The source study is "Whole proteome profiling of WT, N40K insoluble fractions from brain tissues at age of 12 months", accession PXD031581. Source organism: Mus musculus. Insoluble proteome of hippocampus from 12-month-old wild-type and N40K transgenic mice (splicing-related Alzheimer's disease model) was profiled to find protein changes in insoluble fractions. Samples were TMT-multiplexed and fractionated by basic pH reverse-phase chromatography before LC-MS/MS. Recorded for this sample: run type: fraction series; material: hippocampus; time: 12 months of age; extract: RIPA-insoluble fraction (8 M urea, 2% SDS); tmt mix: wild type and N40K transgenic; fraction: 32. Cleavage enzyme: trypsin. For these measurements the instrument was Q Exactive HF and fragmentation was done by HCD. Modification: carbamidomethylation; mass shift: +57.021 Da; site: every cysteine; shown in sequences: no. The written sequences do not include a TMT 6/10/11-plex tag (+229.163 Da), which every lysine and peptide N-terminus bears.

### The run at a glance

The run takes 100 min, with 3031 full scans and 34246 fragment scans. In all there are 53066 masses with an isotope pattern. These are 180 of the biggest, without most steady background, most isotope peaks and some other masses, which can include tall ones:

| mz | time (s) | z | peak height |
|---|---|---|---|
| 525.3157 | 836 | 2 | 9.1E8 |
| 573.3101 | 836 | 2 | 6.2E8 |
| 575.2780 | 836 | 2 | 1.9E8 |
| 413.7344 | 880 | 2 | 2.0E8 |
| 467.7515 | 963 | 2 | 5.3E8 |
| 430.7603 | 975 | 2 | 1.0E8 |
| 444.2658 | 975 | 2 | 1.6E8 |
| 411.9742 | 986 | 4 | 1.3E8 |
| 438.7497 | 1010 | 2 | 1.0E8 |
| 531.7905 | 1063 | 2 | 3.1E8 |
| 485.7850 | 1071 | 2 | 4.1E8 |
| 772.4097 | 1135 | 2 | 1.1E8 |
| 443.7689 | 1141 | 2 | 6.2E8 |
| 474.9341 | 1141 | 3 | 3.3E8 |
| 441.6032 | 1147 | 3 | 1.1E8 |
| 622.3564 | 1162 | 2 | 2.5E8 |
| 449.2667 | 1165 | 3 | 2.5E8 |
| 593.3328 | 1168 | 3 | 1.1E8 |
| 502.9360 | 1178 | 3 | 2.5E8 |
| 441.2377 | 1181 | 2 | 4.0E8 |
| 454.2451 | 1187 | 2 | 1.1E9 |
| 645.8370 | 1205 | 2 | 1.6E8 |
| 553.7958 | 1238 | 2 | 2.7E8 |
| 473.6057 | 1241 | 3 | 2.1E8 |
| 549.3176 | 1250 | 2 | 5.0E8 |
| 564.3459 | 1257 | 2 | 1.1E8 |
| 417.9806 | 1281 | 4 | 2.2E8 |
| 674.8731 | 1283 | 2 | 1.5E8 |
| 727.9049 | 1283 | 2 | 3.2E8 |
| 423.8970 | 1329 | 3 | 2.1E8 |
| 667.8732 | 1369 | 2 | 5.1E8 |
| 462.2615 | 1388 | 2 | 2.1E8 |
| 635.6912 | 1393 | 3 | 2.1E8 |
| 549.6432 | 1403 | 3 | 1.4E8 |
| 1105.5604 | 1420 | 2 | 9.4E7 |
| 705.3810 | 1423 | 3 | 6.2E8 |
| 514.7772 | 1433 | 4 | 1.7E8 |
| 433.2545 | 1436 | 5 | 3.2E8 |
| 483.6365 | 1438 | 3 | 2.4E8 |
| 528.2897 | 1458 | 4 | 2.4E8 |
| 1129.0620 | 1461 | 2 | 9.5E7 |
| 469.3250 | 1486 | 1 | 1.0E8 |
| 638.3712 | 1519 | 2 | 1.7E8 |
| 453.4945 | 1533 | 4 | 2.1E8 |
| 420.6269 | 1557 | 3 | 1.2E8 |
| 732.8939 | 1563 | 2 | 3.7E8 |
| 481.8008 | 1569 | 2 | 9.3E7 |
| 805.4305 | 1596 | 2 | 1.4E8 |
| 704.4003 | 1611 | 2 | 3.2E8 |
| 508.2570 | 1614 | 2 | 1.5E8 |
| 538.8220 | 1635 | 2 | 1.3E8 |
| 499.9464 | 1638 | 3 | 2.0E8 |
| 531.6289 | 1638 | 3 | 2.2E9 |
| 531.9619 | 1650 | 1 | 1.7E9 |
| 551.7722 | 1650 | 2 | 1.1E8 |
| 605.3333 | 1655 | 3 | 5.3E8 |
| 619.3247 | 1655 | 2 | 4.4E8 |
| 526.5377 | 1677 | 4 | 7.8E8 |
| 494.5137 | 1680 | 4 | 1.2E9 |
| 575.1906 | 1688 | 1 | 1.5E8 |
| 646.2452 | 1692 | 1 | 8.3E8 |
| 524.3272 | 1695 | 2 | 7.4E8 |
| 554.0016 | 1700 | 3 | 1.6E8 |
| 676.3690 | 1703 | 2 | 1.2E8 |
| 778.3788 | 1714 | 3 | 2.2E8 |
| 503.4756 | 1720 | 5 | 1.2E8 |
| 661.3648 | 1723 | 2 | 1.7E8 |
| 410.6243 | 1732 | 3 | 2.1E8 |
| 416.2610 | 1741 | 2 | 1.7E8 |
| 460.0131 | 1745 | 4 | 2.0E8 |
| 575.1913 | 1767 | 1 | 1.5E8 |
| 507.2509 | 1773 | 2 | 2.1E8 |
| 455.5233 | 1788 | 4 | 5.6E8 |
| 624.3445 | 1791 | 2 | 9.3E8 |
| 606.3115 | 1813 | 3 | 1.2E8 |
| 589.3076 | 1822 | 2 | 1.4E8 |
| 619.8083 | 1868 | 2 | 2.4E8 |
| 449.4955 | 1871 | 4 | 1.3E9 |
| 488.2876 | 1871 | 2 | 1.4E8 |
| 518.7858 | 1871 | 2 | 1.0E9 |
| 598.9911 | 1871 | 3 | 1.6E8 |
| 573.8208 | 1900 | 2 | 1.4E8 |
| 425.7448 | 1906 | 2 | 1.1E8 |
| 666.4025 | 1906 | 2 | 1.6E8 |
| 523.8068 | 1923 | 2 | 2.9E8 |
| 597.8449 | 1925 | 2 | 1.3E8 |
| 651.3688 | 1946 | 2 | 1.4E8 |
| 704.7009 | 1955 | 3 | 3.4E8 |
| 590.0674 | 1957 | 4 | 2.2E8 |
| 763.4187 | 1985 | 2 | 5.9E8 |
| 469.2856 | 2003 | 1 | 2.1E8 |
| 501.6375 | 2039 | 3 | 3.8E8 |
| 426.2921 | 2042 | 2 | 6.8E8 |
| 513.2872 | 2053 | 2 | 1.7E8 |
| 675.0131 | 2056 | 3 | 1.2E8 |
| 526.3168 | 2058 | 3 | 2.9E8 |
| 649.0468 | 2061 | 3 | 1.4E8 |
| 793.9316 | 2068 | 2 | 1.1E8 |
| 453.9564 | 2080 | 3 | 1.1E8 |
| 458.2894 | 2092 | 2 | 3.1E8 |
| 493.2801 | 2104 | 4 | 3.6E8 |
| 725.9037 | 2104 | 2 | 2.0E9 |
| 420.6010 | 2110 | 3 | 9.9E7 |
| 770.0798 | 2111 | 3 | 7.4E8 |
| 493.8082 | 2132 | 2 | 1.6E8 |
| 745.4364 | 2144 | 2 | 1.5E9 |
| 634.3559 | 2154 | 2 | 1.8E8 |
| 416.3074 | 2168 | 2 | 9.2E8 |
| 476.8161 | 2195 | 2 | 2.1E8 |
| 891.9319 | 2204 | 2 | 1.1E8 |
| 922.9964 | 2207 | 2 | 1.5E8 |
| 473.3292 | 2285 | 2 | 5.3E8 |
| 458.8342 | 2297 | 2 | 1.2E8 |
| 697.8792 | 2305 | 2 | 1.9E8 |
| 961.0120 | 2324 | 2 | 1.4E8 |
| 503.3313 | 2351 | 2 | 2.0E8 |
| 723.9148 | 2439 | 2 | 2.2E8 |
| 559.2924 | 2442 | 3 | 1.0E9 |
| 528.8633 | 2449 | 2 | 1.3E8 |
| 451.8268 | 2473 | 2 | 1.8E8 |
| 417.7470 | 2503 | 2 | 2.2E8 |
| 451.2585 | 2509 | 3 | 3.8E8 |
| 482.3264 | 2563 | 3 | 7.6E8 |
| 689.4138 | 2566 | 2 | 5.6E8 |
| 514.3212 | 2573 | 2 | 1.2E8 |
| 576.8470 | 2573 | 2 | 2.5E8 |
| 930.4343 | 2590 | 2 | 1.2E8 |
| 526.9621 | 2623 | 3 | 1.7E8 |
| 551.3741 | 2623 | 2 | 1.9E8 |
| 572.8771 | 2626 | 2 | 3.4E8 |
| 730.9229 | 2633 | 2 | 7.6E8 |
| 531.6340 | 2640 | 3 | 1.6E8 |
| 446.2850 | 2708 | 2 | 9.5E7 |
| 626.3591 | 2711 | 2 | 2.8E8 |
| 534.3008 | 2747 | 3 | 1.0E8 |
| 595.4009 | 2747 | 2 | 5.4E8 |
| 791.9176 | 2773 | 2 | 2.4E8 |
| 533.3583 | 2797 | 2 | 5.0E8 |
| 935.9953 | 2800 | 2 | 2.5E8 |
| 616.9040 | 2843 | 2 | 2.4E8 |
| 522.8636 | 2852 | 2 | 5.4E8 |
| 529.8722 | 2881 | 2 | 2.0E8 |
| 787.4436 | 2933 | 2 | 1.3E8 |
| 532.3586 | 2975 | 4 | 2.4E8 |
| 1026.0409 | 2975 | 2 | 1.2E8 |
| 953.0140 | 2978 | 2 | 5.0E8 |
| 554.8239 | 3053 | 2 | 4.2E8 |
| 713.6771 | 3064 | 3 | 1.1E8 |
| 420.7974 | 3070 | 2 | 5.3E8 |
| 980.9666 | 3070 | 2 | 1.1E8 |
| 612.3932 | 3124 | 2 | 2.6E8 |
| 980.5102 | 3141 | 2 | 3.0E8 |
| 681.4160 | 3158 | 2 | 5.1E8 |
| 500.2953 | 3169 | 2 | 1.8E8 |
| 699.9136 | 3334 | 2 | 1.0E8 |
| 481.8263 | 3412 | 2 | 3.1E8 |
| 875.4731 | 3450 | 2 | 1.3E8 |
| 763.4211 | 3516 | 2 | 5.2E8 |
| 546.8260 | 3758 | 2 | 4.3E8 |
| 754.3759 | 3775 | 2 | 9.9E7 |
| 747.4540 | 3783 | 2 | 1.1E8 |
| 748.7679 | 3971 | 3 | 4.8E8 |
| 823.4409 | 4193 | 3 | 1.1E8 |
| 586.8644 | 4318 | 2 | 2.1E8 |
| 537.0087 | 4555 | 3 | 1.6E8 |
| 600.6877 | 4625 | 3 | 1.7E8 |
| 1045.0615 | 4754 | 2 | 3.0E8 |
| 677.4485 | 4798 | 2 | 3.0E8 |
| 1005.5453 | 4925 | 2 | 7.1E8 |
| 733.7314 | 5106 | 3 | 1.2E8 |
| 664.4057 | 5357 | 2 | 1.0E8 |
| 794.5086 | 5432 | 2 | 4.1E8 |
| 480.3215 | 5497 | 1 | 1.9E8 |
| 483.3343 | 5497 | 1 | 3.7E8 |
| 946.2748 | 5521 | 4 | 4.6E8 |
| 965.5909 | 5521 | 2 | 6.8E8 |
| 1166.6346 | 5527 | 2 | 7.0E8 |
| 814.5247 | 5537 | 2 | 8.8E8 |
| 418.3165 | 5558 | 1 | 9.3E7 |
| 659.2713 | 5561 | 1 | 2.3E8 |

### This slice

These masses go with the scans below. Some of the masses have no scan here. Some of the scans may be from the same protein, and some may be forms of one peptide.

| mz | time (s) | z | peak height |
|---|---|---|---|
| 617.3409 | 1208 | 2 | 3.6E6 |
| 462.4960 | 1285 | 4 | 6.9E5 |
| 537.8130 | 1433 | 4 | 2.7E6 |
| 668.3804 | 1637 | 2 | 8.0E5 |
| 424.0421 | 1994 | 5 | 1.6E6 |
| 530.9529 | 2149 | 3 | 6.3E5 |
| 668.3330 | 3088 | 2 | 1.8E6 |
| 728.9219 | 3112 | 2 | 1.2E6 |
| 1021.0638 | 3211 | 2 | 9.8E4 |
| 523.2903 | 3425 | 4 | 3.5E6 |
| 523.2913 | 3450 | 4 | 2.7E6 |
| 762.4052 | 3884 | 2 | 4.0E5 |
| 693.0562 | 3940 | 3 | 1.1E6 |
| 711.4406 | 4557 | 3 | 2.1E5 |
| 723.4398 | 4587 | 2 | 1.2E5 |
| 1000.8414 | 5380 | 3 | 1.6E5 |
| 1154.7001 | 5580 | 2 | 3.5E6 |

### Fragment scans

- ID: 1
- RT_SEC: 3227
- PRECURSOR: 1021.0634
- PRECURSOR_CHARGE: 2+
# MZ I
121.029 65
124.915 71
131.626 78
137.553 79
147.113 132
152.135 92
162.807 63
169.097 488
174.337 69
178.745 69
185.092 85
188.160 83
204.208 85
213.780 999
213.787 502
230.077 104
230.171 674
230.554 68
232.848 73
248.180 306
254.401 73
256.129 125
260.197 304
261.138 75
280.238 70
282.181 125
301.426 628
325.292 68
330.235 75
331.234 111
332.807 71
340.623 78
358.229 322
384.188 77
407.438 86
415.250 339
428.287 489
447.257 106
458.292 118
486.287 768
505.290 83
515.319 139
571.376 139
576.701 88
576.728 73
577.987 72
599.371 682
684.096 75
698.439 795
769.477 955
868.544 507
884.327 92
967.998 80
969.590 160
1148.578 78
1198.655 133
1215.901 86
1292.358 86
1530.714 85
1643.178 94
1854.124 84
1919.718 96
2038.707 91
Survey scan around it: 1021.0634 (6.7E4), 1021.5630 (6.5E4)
Ions assigned: -
Candidate sequences: no confident match

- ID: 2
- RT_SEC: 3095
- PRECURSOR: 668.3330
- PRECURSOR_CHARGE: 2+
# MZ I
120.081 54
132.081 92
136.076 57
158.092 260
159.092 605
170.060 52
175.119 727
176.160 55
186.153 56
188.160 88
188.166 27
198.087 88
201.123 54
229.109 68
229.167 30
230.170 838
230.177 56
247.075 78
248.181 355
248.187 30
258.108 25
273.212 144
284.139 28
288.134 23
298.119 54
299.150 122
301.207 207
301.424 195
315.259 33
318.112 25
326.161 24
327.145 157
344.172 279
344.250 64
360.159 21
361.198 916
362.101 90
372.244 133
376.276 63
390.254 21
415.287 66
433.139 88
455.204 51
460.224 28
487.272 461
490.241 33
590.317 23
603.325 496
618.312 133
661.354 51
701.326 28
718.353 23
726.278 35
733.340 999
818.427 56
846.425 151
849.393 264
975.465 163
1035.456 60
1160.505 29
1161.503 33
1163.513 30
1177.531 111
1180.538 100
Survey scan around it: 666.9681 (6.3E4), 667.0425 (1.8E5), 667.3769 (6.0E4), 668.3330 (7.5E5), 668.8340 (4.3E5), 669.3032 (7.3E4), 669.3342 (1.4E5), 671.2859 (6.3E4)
Ions assigned:
y(1)-NH3	158.09
imm(W)	159.09
y(1)	175.12
tag ion	230.17
DM internal	247.08
a(1)	273.21
b(1)	301.21
ADM internal	318.11
y(2)-NH3	344.17
a(2)	344.25
MDL internal	360.16
y(2)	361.20
DMD internal	362.10
b(2)	372.24
ADMD internal	433.14
b(3)	487.27
y(3)	490.24
a(4)	590.32
y(4)	603.33
b(4)	618.31
y(5)-NH3	701.33
y(5)	718.35
b(5)	733.34
a(6)	818.43
b(6)	846.43
y(6)	849.39
b(7)	975.47
y(8)	1035.46
Candidate sequences:
- AADMDLEWR, probability 99%

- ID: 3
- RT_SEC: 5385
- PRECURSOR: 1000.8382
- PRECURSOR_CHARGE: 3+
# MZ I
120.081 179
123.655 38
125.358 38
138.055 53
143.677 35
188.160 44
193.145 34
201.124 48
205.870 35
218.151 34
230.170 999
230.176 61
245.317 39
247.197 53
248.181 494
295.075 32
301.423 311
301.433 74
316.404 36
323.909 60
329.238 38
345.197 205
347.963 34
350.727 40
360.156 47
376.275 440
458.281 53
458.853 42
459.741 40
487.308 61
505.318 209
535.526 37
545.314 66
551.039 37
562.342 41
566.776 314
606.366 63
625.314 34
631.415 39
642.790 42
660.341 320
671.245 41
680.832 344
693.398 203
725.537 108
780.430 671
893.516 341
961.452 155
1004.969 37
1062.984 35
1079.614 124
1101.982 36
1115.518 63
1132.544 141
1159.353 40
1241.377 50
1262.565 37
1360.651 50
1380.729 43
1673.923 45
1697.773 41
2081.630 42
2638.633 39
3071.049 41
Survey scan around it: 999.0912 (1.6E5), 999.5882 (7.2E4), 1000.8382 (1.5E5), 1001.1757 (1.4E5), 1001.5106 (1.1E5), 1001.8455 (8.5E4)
Ions assigned:
imm(F)	120.08
LS internal	201.12
tag ion	230.17
b(1)	345.20
y(1)	376.28
b(2)	458.28
y(2)-H2O	487.31
y(2)	505.32
b(3)	545.31
b(8)²⁺	566.78
y(3)	606.37
b(4)	660.34
b(10)²⁺	680.83
y(4)	693.40
y(5)	780.43
y(6)	893.52
b(15)²⁺	961.45
b(16)²⁺	1004.97
y(8)	1079.61
b(8)-NH3	1115.52
b(8)	1132.54
b(10)	1360.65
y(11)-H2O	1380.73
Candidate sequences:
- DLSDRSNDIDLEGFDSVISSTEK, probability 99%

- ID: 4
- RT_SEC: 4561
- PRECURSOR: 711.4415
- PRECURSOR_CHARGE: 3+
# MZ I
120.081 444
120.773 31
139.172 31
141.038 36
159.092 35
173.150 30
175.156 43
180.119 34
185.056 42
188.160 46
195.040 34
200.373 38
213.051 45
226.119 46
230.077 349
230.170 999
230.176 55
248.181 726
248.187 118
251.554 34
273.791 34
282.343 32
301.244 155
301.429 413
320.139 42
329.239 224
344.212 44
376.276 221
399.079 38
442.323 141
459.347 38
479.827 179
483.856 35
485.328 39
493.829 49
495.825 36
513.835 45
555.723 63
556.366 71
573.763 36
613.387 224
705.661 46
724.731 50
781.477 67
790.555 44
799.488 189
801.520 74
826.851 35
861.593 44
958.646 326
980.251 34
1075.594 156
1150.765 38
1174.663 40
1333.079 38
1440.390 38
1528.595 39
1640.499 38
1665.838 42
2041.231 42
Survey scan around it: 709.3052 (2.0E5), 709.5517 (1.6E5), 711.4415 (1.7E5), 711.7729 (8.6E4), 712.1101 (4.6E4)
Ions assigned:
imm(F)	120.08
PAG internal	226.12
tag ion	230.17
a(1)	301.24
b(1)	329.24
y(1)	376.28
b(2)	442.32
y(5)²⁺	479.83
b(3)	556.37
b(4)	613.39
b(6)-H2O	781.48
y(3)	790.56
b(6)	799.49
y(4)	861.59
y(5)	958.65
b(8)	1075.59
b(9)	1174.66
Candidate sequences:
- VLNGVSFEVPAGKK, probability 99%

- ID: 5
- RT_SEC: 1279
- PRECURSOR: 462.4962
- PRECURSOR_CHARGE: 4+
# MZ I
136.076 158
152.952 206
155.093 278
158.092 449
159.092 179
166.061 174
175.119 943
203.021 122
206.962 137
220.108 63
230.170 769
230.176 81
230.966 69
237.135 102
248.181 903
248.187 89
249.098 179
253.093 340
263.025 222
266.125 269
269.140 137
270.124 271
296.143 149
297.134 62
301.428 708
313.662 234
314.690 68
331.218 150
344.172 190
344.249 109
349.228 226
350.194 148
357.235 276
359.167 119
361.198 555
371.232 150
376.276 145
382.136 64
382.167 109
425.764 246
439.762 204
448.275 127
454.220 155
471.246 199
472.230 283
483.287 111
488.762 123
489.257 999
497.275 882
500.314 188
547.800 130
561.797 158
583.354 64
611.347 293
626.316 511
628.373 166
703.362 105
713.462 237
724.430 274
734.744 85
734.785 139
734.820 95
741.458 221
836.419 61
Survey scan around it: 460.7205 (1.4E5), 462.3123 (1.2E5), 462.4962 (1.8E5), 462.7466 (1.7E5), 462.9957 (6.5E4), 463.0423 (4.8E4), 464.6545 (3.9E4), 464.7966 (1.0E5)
Ions assigned:
y(1)-NH3	158.09
imm(W)	159.09
y(1)	175.12
tag ion	230.17
VH internal	237.14
HD internal	253.09
HQ internal	266.13
y(4)²⁺	313.66
b(3)²⁺	314.69
y(2)-NH3	344.17
y(2)	361.20
b(4)²⁺	371.23
HDE internal	382.14
b(5)²⁺	439.76
y(3)-H2O	471.25
y(3)-NH3	472.23
b(2)-NH3	483.29
b(6)-NH3²⁺	488.76
y(3)	489.26
b(6)²⁺	497.28
b(2)	500.31
b(7)²⁺	561.80
b(3)-NH3	611.35
y(4)	626.32
b(3)	628.37
a(4)	713.46
b(4)-NH3	724.43
b(4)	741.46
y(6)-H2O	836.42
Candidate sequences:
- RNQLHDEVHQWR, probability 99%

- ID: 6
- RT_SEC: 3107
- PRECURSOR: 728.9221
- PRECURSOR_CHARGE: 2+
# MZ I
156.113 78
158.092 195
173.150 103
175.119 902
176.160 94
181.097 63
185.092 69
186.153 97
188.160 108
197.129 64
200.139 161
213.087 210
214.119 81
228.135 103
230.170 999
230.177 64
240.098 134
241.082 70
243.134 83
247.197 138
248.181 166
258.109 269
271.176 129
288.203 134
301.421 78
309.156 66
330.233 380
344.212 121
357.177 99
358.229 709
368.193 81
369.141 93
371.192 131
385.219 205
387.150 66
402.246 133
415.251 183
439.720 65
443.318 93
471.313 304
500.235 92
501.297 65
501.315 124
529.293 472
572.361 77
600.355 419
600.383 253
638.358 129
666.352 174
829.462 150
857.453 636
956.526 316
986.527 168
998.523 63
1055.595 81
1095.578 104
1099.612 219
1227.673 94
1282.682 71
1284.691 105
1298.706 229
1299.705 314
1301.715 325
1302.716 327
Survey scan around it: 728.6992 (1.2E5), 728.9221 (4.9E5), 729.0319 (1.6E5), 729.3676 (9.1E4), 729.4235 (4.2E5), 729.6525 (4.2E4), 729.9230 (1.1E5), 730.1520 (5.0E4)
Ions assigned:
y(1)-NH3	158.09
y(1)	175.12
NL-CO internal	200.14
VN internal	214.12
NL internal	228.14
tag ion	230.17
EQ-H2O internal	240.10
LE internal	243.13
EQ internal	258.11
y(2)-NH3	271.18
y(2)	288.20
a(1)	330.23
QEV internal	357.18
b(1)	358.23
EQE-H2O internal	369.14
LEQ internal	371.19
y(3)-NH3	385.22
EQE internal	387.15
y(3)	402.25
a(2)	443.32
b(2)	471.31
LEQE internal	500.24
y(4)	501.32
a(3)	572.36
b(3)	600.36
y(5)	600.38
a(5)	829.46
b(5)	857.45
b(6)	956.53
y(8)	986.53
b(7)	1055.60
y(9)	1099.61
Candidate sequences:
- QLEQEVVNLR, probability 99%

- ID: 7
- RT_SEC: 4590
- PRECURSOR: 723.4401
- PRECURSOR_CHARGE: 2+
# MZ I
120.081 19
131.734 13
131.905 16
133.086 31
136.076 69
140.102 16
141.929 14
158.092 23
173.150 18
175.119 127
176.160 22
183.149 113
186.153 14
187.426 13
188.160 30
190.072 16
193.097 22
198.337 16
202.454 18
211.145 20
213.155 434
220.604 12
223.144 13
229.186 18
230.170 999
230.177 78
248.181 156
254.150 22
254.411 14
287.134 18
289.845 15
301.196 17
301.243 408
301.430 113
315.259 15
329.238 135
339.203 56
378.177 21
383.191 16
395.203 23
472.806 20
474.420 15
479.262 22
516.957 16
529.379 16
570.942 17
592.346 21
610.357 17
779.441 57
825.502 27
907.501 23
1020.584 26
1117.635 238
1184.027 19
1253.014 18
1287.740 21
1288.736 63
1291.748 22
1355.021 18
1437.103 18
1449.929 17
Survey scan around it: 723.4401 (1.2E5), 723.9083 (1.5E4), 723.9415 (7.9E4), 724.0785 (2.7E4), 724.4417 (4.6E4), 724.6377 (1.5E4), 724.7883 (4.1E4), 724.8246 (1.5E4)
Ions assigned:
imm(Y)	136.08
y(1)-NH3	158.09
y(1)	175.12
tag ion	230.17
QGT internal	287.13
a(1)	301.24
b(1)	329.24
PLQ internal	339.20
y(3)-NH3	378.18
y(3)	395.20
PLQGTL internal	610.36
y(7)	779.44
b(6)	825.50
y(8)	907.50
y(9)	1020.58
y(10)	1117.64
Candidate sequences:
- VPLQGTLLGYR, probability 99%

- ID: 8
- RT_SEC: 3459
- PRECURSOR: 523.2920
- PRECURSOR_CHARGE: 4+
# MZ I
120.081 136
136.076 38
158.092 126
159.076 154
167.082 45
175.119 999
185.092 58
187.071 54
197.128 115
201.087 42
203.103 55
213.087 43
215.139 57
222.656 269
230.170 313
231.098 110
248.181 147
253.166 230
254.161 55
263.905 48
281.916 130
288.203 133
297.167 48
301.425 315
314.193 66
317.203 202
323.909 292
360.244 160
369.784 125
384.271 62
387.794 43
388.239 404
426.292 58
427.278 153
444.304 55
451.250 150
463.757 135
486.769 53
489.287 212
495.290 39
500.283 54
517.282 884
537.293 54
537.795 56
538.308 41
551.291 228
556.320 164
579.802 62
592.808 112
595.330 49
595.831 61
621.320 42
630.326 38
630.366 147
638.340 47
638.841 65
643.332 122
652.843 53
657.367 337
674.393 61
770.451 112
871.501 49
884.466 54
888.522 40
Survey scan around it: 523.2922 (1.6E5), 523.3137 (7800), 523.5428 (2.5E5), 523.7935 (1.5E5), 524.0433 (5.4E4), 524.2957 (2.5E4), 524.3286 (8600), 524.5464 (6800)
Ions assigned:
y(1)-NH3	158.09
DA-CO internal	159.08
y(1)	175.12
TT-H2O internal	185.09
DA internal	187.07
TL-H2O internal	197.13
AE internal	201.09
TT internal	203.10
ET-H2O internal	213.09
TL internal	215.14
y(3)²⁺	222.66
tag ion	230.17
ET internal	231.10
y(2)-NH3	314.19
b(1)	317.20
a(2)	360.24
b(2)	388.24
y(3)-H2O	426.29
y(3)-NH3	427.28
y(3)	444.30
b(6)²⁺	451.25
b(7)²⁺	486.77
a(3)	489.29
y(8)²⁺	495.29
TELR internal	500.28
b(3)	517.28
b(8)²⁺	551.29
y(4)-NH3	556.32
b(9)-H2O²⁺	592.81
y(10)²⁺	595.33
y(10)²⁺ M+1	595.83
b(4)	630.37
b(10)-H2O²⁺	643.33
y(11)²⁺	652.84
y(5)-NH3	657.37
y(5)	674.39
y(6)-NH3	770.45
y(7)-NH3	871.50
b(6)-NH3	884.47
y(7)	888.52
Candidate sequences:
- SAEIRDAETTLTELRR, probability 99%

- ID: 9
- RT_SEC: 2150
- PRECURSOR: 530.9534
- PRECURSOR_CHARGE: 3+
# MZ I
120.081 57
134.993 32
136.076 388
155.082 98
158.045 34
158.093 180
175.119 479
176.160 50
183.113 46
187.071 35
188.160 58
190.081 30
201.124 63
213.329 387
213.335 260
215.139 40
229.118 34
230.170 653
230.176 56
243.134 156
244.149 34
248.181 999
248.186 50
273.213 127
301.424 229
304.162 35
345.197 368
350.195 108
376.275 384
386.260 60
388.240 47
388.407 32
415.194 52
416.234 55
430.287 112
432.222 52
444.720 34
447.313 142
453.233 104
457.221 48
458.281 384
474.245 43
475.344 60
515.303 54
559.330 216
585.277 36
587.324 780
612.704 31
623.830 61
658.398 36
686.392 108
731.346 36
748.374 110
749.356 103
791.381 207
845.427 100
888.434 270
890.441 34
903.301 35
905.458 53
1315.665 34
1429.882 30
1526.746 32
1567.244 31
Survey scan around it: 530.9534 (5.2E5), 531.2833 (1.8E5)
Ions assigned:
imm(Y)	136.08
PG internal	155.08
y(1)-NH3	158.09
y(1)	175.12
EV-CO internal	201.12
LE-CO internal	215.14
EV internal	229.12
tag ion	230.17
LE internal	243.13
y(2)	304.16
b(1)	345.20
y(3)-NH3	415.19
a(2)	430.29
y(3)	432.22
y(7)-NH3²⁺	444.72
y(7)²⁺	453.23
b(2)	458.28
PGYR internal	474.25
a(3)	559.33
b(3)	587.32
y(10)²⁺	623.83
a(4)	658.40
b(4)	686.39
PGYRQE internal	731.35
y(6)-NH3	791.38
y(7)-NH3	888.43
y(7)	905.46
Candidate sequences:
- DLEVPGYRQER, probability 99%

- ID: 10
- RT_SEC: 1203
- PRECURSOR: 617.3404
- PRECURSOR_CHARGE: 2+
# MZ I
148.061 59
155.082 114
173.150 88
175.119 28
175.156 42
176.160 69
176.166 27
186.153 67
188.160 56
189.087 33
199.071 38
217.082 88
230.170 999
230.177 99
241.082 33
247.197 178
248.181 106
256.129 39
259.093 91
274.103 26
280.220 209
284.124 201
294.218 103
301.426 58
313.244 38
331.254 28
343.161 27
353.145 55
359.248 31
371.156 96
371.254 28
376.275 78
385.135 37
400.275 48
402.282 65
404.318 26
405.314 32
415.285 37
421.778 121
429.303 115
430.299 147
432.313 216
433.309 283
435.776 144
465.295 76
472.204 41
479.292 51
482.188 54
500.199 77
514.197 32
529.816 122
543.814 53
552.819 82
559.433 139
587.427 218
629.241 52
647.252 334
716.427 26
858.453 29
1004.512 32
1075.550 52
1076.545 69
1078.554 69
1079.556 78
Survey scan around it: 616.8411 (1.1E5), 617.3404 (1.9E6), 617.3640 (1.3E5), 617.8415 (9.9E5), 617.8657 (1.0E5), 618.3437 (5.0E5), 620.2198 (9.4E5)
Ions assigned:
y(1)	148.06
tag ion	230.17
y(2)-H2O	259.09
b(4)²⁺	435.78
b(5)²⁺	479.29
b(6)²⁺	543.81
a(1)	559.43
b(1)	587.43
y(6)-H2O	629.24
y(6)	647.25
Candidate sequences:
- KPGESEE, probability 95%

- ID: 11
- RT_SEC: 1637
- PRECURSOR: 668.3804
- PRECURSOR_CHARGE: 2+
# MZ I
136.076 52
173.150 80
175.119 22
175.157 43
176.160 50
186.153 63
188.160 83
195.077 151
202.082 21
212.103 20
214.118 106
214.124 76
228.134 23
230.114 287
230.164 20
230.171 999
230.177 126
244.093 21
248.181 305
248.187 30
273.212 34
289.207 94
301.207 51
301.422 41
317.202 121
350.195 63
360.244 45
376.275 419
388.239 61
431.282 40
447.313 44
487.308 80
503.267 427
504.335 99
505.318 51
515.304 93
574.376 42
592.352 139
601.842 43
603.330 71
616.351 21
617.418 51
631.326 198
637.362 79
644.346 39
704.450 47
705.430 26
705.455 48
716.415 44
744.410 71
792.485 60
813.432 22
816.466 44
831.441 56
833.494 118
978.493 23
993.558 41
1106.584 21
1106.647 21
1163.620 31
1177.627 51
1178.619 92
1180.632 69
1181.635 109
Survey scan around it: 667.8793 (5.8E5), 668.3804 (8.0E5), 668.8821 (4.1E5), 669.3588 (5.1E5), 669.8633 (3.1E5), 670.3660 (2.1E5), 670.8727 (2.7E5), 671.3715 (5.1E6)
Ions assigned:
tag ion	230.17
a(1)	289.21
b(1)	317.20
a(2)	360.24
y(1)	376.28
b(2)	388.24
y(2)-H2O	487.31
b(3)	503.27
y(2)	505.32
y(3)	592.35
a(4)	603.33
b(4)	631.33
y(4)	705.43
a(5)	716.42
b(5)	744.41
b(6)-H2O	813.43
y(5)-NH3	816.47
b(6)	831.44
y(5)	833.49
Candidate sequences:
- SADQLSEK, probability 99%

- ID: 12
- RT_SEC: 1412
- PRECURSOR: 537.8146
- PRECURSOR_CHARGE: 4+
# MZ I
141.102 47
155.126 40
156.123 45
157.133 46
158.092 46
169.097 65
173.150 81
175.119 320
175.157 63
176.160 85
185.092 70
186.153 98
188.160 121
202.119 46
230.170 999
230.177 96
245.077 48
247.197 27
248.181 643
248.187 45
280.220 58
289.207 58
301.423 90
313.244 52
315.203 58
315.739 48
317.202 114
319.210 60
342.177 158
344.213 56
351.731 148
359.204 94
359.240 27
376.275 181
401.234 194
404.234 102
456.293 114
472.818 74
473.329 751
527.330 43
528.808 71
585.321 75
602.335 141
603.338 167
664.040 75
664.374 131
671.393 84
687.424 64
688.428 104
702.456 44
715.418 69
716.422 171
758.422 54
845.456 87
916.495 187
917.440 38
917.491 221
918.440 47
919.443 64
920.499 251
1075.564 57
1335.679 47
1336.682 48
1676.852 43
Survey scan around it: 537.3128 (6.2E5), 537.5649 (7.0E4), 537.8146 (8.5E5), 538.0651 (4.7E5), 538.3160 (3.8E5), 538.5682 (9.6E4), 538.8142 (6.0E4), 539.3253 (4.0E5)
Ions assigned:
tag ion	230.17
b(2)²⁺	351.73
y(1)	376.28
y(4)²⁺	472.82
y(2)	473.33
b(2)	702.46
b(5)	1075.56
Candidate sequences:
- KN(deam)EEDENKPK, probability 99%

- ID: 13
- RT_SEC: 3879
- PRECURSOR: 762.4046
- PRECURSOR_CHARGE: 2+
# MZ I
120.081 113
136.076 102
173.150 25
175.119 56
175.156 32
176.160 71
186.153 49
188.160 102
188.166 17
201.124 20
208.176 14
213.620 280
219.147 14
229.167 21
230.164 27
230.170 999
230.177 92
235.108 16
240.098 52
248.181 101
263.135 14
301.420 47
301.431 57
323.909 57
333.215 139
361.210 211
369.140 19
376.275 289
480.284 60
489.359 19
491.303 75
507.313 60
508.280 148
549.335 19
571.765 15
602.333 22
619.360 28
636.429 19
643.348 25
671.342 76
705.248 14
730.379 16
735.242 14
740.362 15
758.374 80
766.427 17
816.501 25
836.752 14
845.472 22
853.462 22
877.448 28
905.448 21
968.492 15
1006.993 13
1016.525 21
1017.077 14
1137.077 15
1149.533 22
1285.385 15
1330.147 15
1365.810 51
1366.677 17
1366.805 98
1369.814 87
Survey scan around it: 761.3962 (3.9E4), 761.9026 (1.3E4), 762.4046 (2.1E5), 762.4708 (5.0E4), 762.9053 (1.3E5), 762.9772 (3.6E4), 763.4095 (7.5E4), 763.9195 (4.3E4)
Ions assigned:
imm(F)	120.08
imm(Y)	136.08
tag ion	230.17
a(1)	333.22
b(1)	361.21
y(1)	376.28
a(2)	480.28
y(2)	491.30
b(2)	508.28
y(3)-NH3	602.33
y(3)	619.36
a(3)	643.35
b(3)	671.34
a(4)	730.38
b(4)-H2O	740.36
b(4)	758.37
y(4)	766.43
y(5)	853.46
a(5)	877.45
b(5)	905.45
y(6)	1016.53
Candidate sequences:
- MFYSFQDK, probability 99%

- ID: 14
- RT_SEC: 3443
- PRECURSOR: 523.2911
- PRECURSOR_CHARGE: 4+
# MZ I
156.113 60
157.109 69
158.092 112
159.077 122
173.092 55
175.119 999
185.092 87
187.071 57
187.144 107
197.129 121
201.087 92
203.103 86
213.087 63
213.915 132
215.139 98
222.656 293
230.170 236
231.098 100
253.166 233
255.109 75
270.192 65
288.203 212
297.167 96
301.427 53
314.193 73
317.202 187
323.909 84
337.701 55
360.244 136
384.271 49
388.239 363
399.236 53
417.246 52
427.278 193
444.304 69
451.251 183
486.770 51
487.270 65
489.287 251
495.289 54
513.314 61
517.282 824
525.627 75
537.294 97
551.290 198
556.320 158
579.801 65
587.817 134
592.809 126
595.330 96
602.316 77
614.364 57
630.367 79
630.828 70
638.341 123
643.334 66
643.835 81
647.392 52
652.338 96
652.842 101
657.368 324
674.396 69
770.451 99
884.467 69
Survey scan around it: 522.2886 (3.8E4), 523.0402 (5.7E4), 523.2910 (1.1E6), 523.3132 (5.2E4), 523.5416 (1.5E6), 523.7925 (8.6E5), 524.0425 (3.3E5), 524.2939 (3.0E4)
Same precursor as scan 8 and at about the same time. Recurring here: scan 8's b(8)²⁺, y(1), y(3), y(3)²⁺, y(5), y(8)²⁺, y(10)²⁺ and y(11)²⁺.
Ions assigned:
y(1)-H2O	157.11
y(1)-NH3	158.09
DA-CO internal	159.08
AE-CO internal	173.09
y(1)	175.12
TT-H2O internal	185.09
DA internal	187.07
TL-CO internal	187.14
TL-H2O internal	197.13
AE internal	201.09
TT internal	203.10
ET-H2O internal	213.09
TL internal	215.14
y(3)²⁺	222.66
tag ion	230.17
ET internal	231.10
IR internal	270.19
y(2)-NH3	314.19
b(1)	317.20
y(5)²⁺	337.70
a(2)	360.24
b(2)	388.24
EIR internal	399.24
y(3)-NH3	427.28
y(3)	444.30
b(6)²⁺	451.25
b(7)²⁺	486.77
a(3)	489.29
y(8)²⁺	495.29
b(3)	517.28
b(8)²⁺	551.29
y(4)-NH3	556.32
b(9)-H2O²⁺	592.81
y(10)²⁺	595.33
b(4)	630.37
b(10)-H2O²⁺	643.33
b(10)-H2O²⁺ M+1	643.84
b(10)²⁺	652.34
y(11)²⁺	652.84
y(5)-NH3	657.37
y(5)	674.40
y(6)-NH3	770.45
b(6)-NH3	884.47
Candidate sequences:
- SAEIRDAETTLTELRR, probability 99%

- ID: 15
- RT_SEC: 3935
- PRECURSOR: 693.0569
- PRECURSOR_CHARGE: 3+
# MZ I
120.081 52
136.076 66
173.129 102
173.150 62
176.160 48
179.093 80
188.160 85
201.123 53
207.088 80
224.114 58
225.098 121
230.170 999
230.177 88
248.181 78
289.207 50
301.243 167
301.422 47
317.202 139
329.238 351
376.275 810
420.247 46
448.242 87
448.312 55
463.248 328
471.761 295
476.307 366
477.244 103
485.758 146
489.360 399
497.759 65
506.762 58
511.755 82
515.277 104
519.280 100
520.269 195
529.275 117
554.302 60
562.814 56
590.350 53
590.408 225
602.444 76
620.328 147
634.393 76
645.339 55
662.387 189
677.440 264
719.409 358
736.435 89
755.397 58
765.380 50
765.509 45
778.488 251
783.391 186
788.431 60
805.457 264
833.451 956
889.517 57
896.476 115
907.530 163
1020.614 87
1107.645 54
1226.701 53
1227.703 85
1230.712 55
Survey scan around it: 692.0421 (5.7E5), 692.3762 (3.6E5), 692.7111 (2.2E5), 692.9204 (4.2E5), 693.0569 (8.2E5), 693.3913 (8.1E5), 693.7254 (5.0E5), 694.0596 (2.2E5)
Ions assigned:
imm(F)	120.08
SL-CO internal	173.13
SL internal	201.12
HS-H2O internal	207.09
HS internal	225.10
tag ion	230.17
a(1)	301.24
b(1)	329.24
y(1)	376.28
a(2)	448.31
b(2)	476.31
b(6)-NH3²⁺	477.24
b(6)²⁺	485.76
y(2)	489.36
b(7)-H2O²⁺	520.27
b(7)²⁺	529.28
y(3)	590.41
a(3)	634.39
b(3)	662.39
y(4)	677.44
b(4)	719.41
y(5)	778.49
a(5)	805.46
b(5)	833.45
y(6)-H2O	889.52
y(6)	907.53
y(7)	1020.61
y(8)	1107.65
y(9)-H2O	1226.70
Candidate sequences:
- VFWGNHSLETSTIK, probability 99%

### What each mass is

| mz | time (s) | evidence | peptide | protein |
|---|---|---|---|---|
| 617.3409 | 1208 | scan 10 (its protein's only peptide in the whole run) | KPGESEE | Cct5 (rests on one peptide) |
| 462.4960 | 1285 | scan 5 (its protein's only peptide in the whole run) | RNQLHDEVHQWR | Pcsk2 (rests on one peptide) |
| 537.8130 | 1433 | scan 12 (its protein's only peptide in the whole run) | KN(deam)EEDENKPK | Kiaa0513 (rests on one peptide) |
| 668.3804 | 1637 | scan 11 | SADQLSEK | Ankrd26 |
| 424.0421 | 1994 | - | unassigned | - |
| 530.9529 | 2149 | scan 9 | DLEVPGYRQER | Plxna4 |
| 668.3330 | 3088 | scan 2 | AADMDLEWR | Plxna4 |
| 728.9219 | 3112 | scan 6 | QLEQEVVNLR | Ankrd26 |
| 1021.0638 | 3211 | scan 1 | unassigned | - |
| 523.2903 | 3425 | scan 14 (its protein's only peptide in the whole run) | SAEIRDAETTLTELRR | Krt18 (or a close relative) (rests on one peptide) |
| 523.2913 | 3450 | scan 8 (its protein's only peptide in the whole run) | SAEIRDAETTLTELRR | Krt18 (or a close relative) (rests on one peptide) |
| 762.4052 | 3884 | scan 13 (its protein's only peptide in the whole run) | MFYSFQDK | Stk38 (or a close relative) (rests on one peptide) |
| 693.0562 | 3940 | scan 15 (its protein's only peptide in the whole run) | VFWGNHSLETSTIK | Rasal1 (rests on one peptide) |
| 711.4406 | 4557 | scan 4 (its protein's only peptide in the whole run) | VLNGVSFEVPAGKK | Abcb7 (rests on one peptide) |
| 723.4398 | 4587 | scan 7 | VPLQGTLLGYR | Axl |
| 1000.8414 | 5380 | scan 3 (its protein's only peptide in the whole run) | DLSDRSNDIDLEGFDSVISSTEK | Sh3kbp1 (rests on one peptide) |
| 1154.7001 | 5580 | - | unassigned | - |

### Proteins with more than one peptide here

- Scans 2 and 9: 2 peptides of Plexin-A4 (Plxna4, Q80UG2). These scans cover residues 1336-1346 and 1547-1555 of its 1893 residues.
- Scans 6 and 11: 2 peptides of Ankyrin repeat domain-containing protein 26 (Ankrd26, Q811D2). These scans cover residues 776-783 and 1326-1335 of its 1581 residues.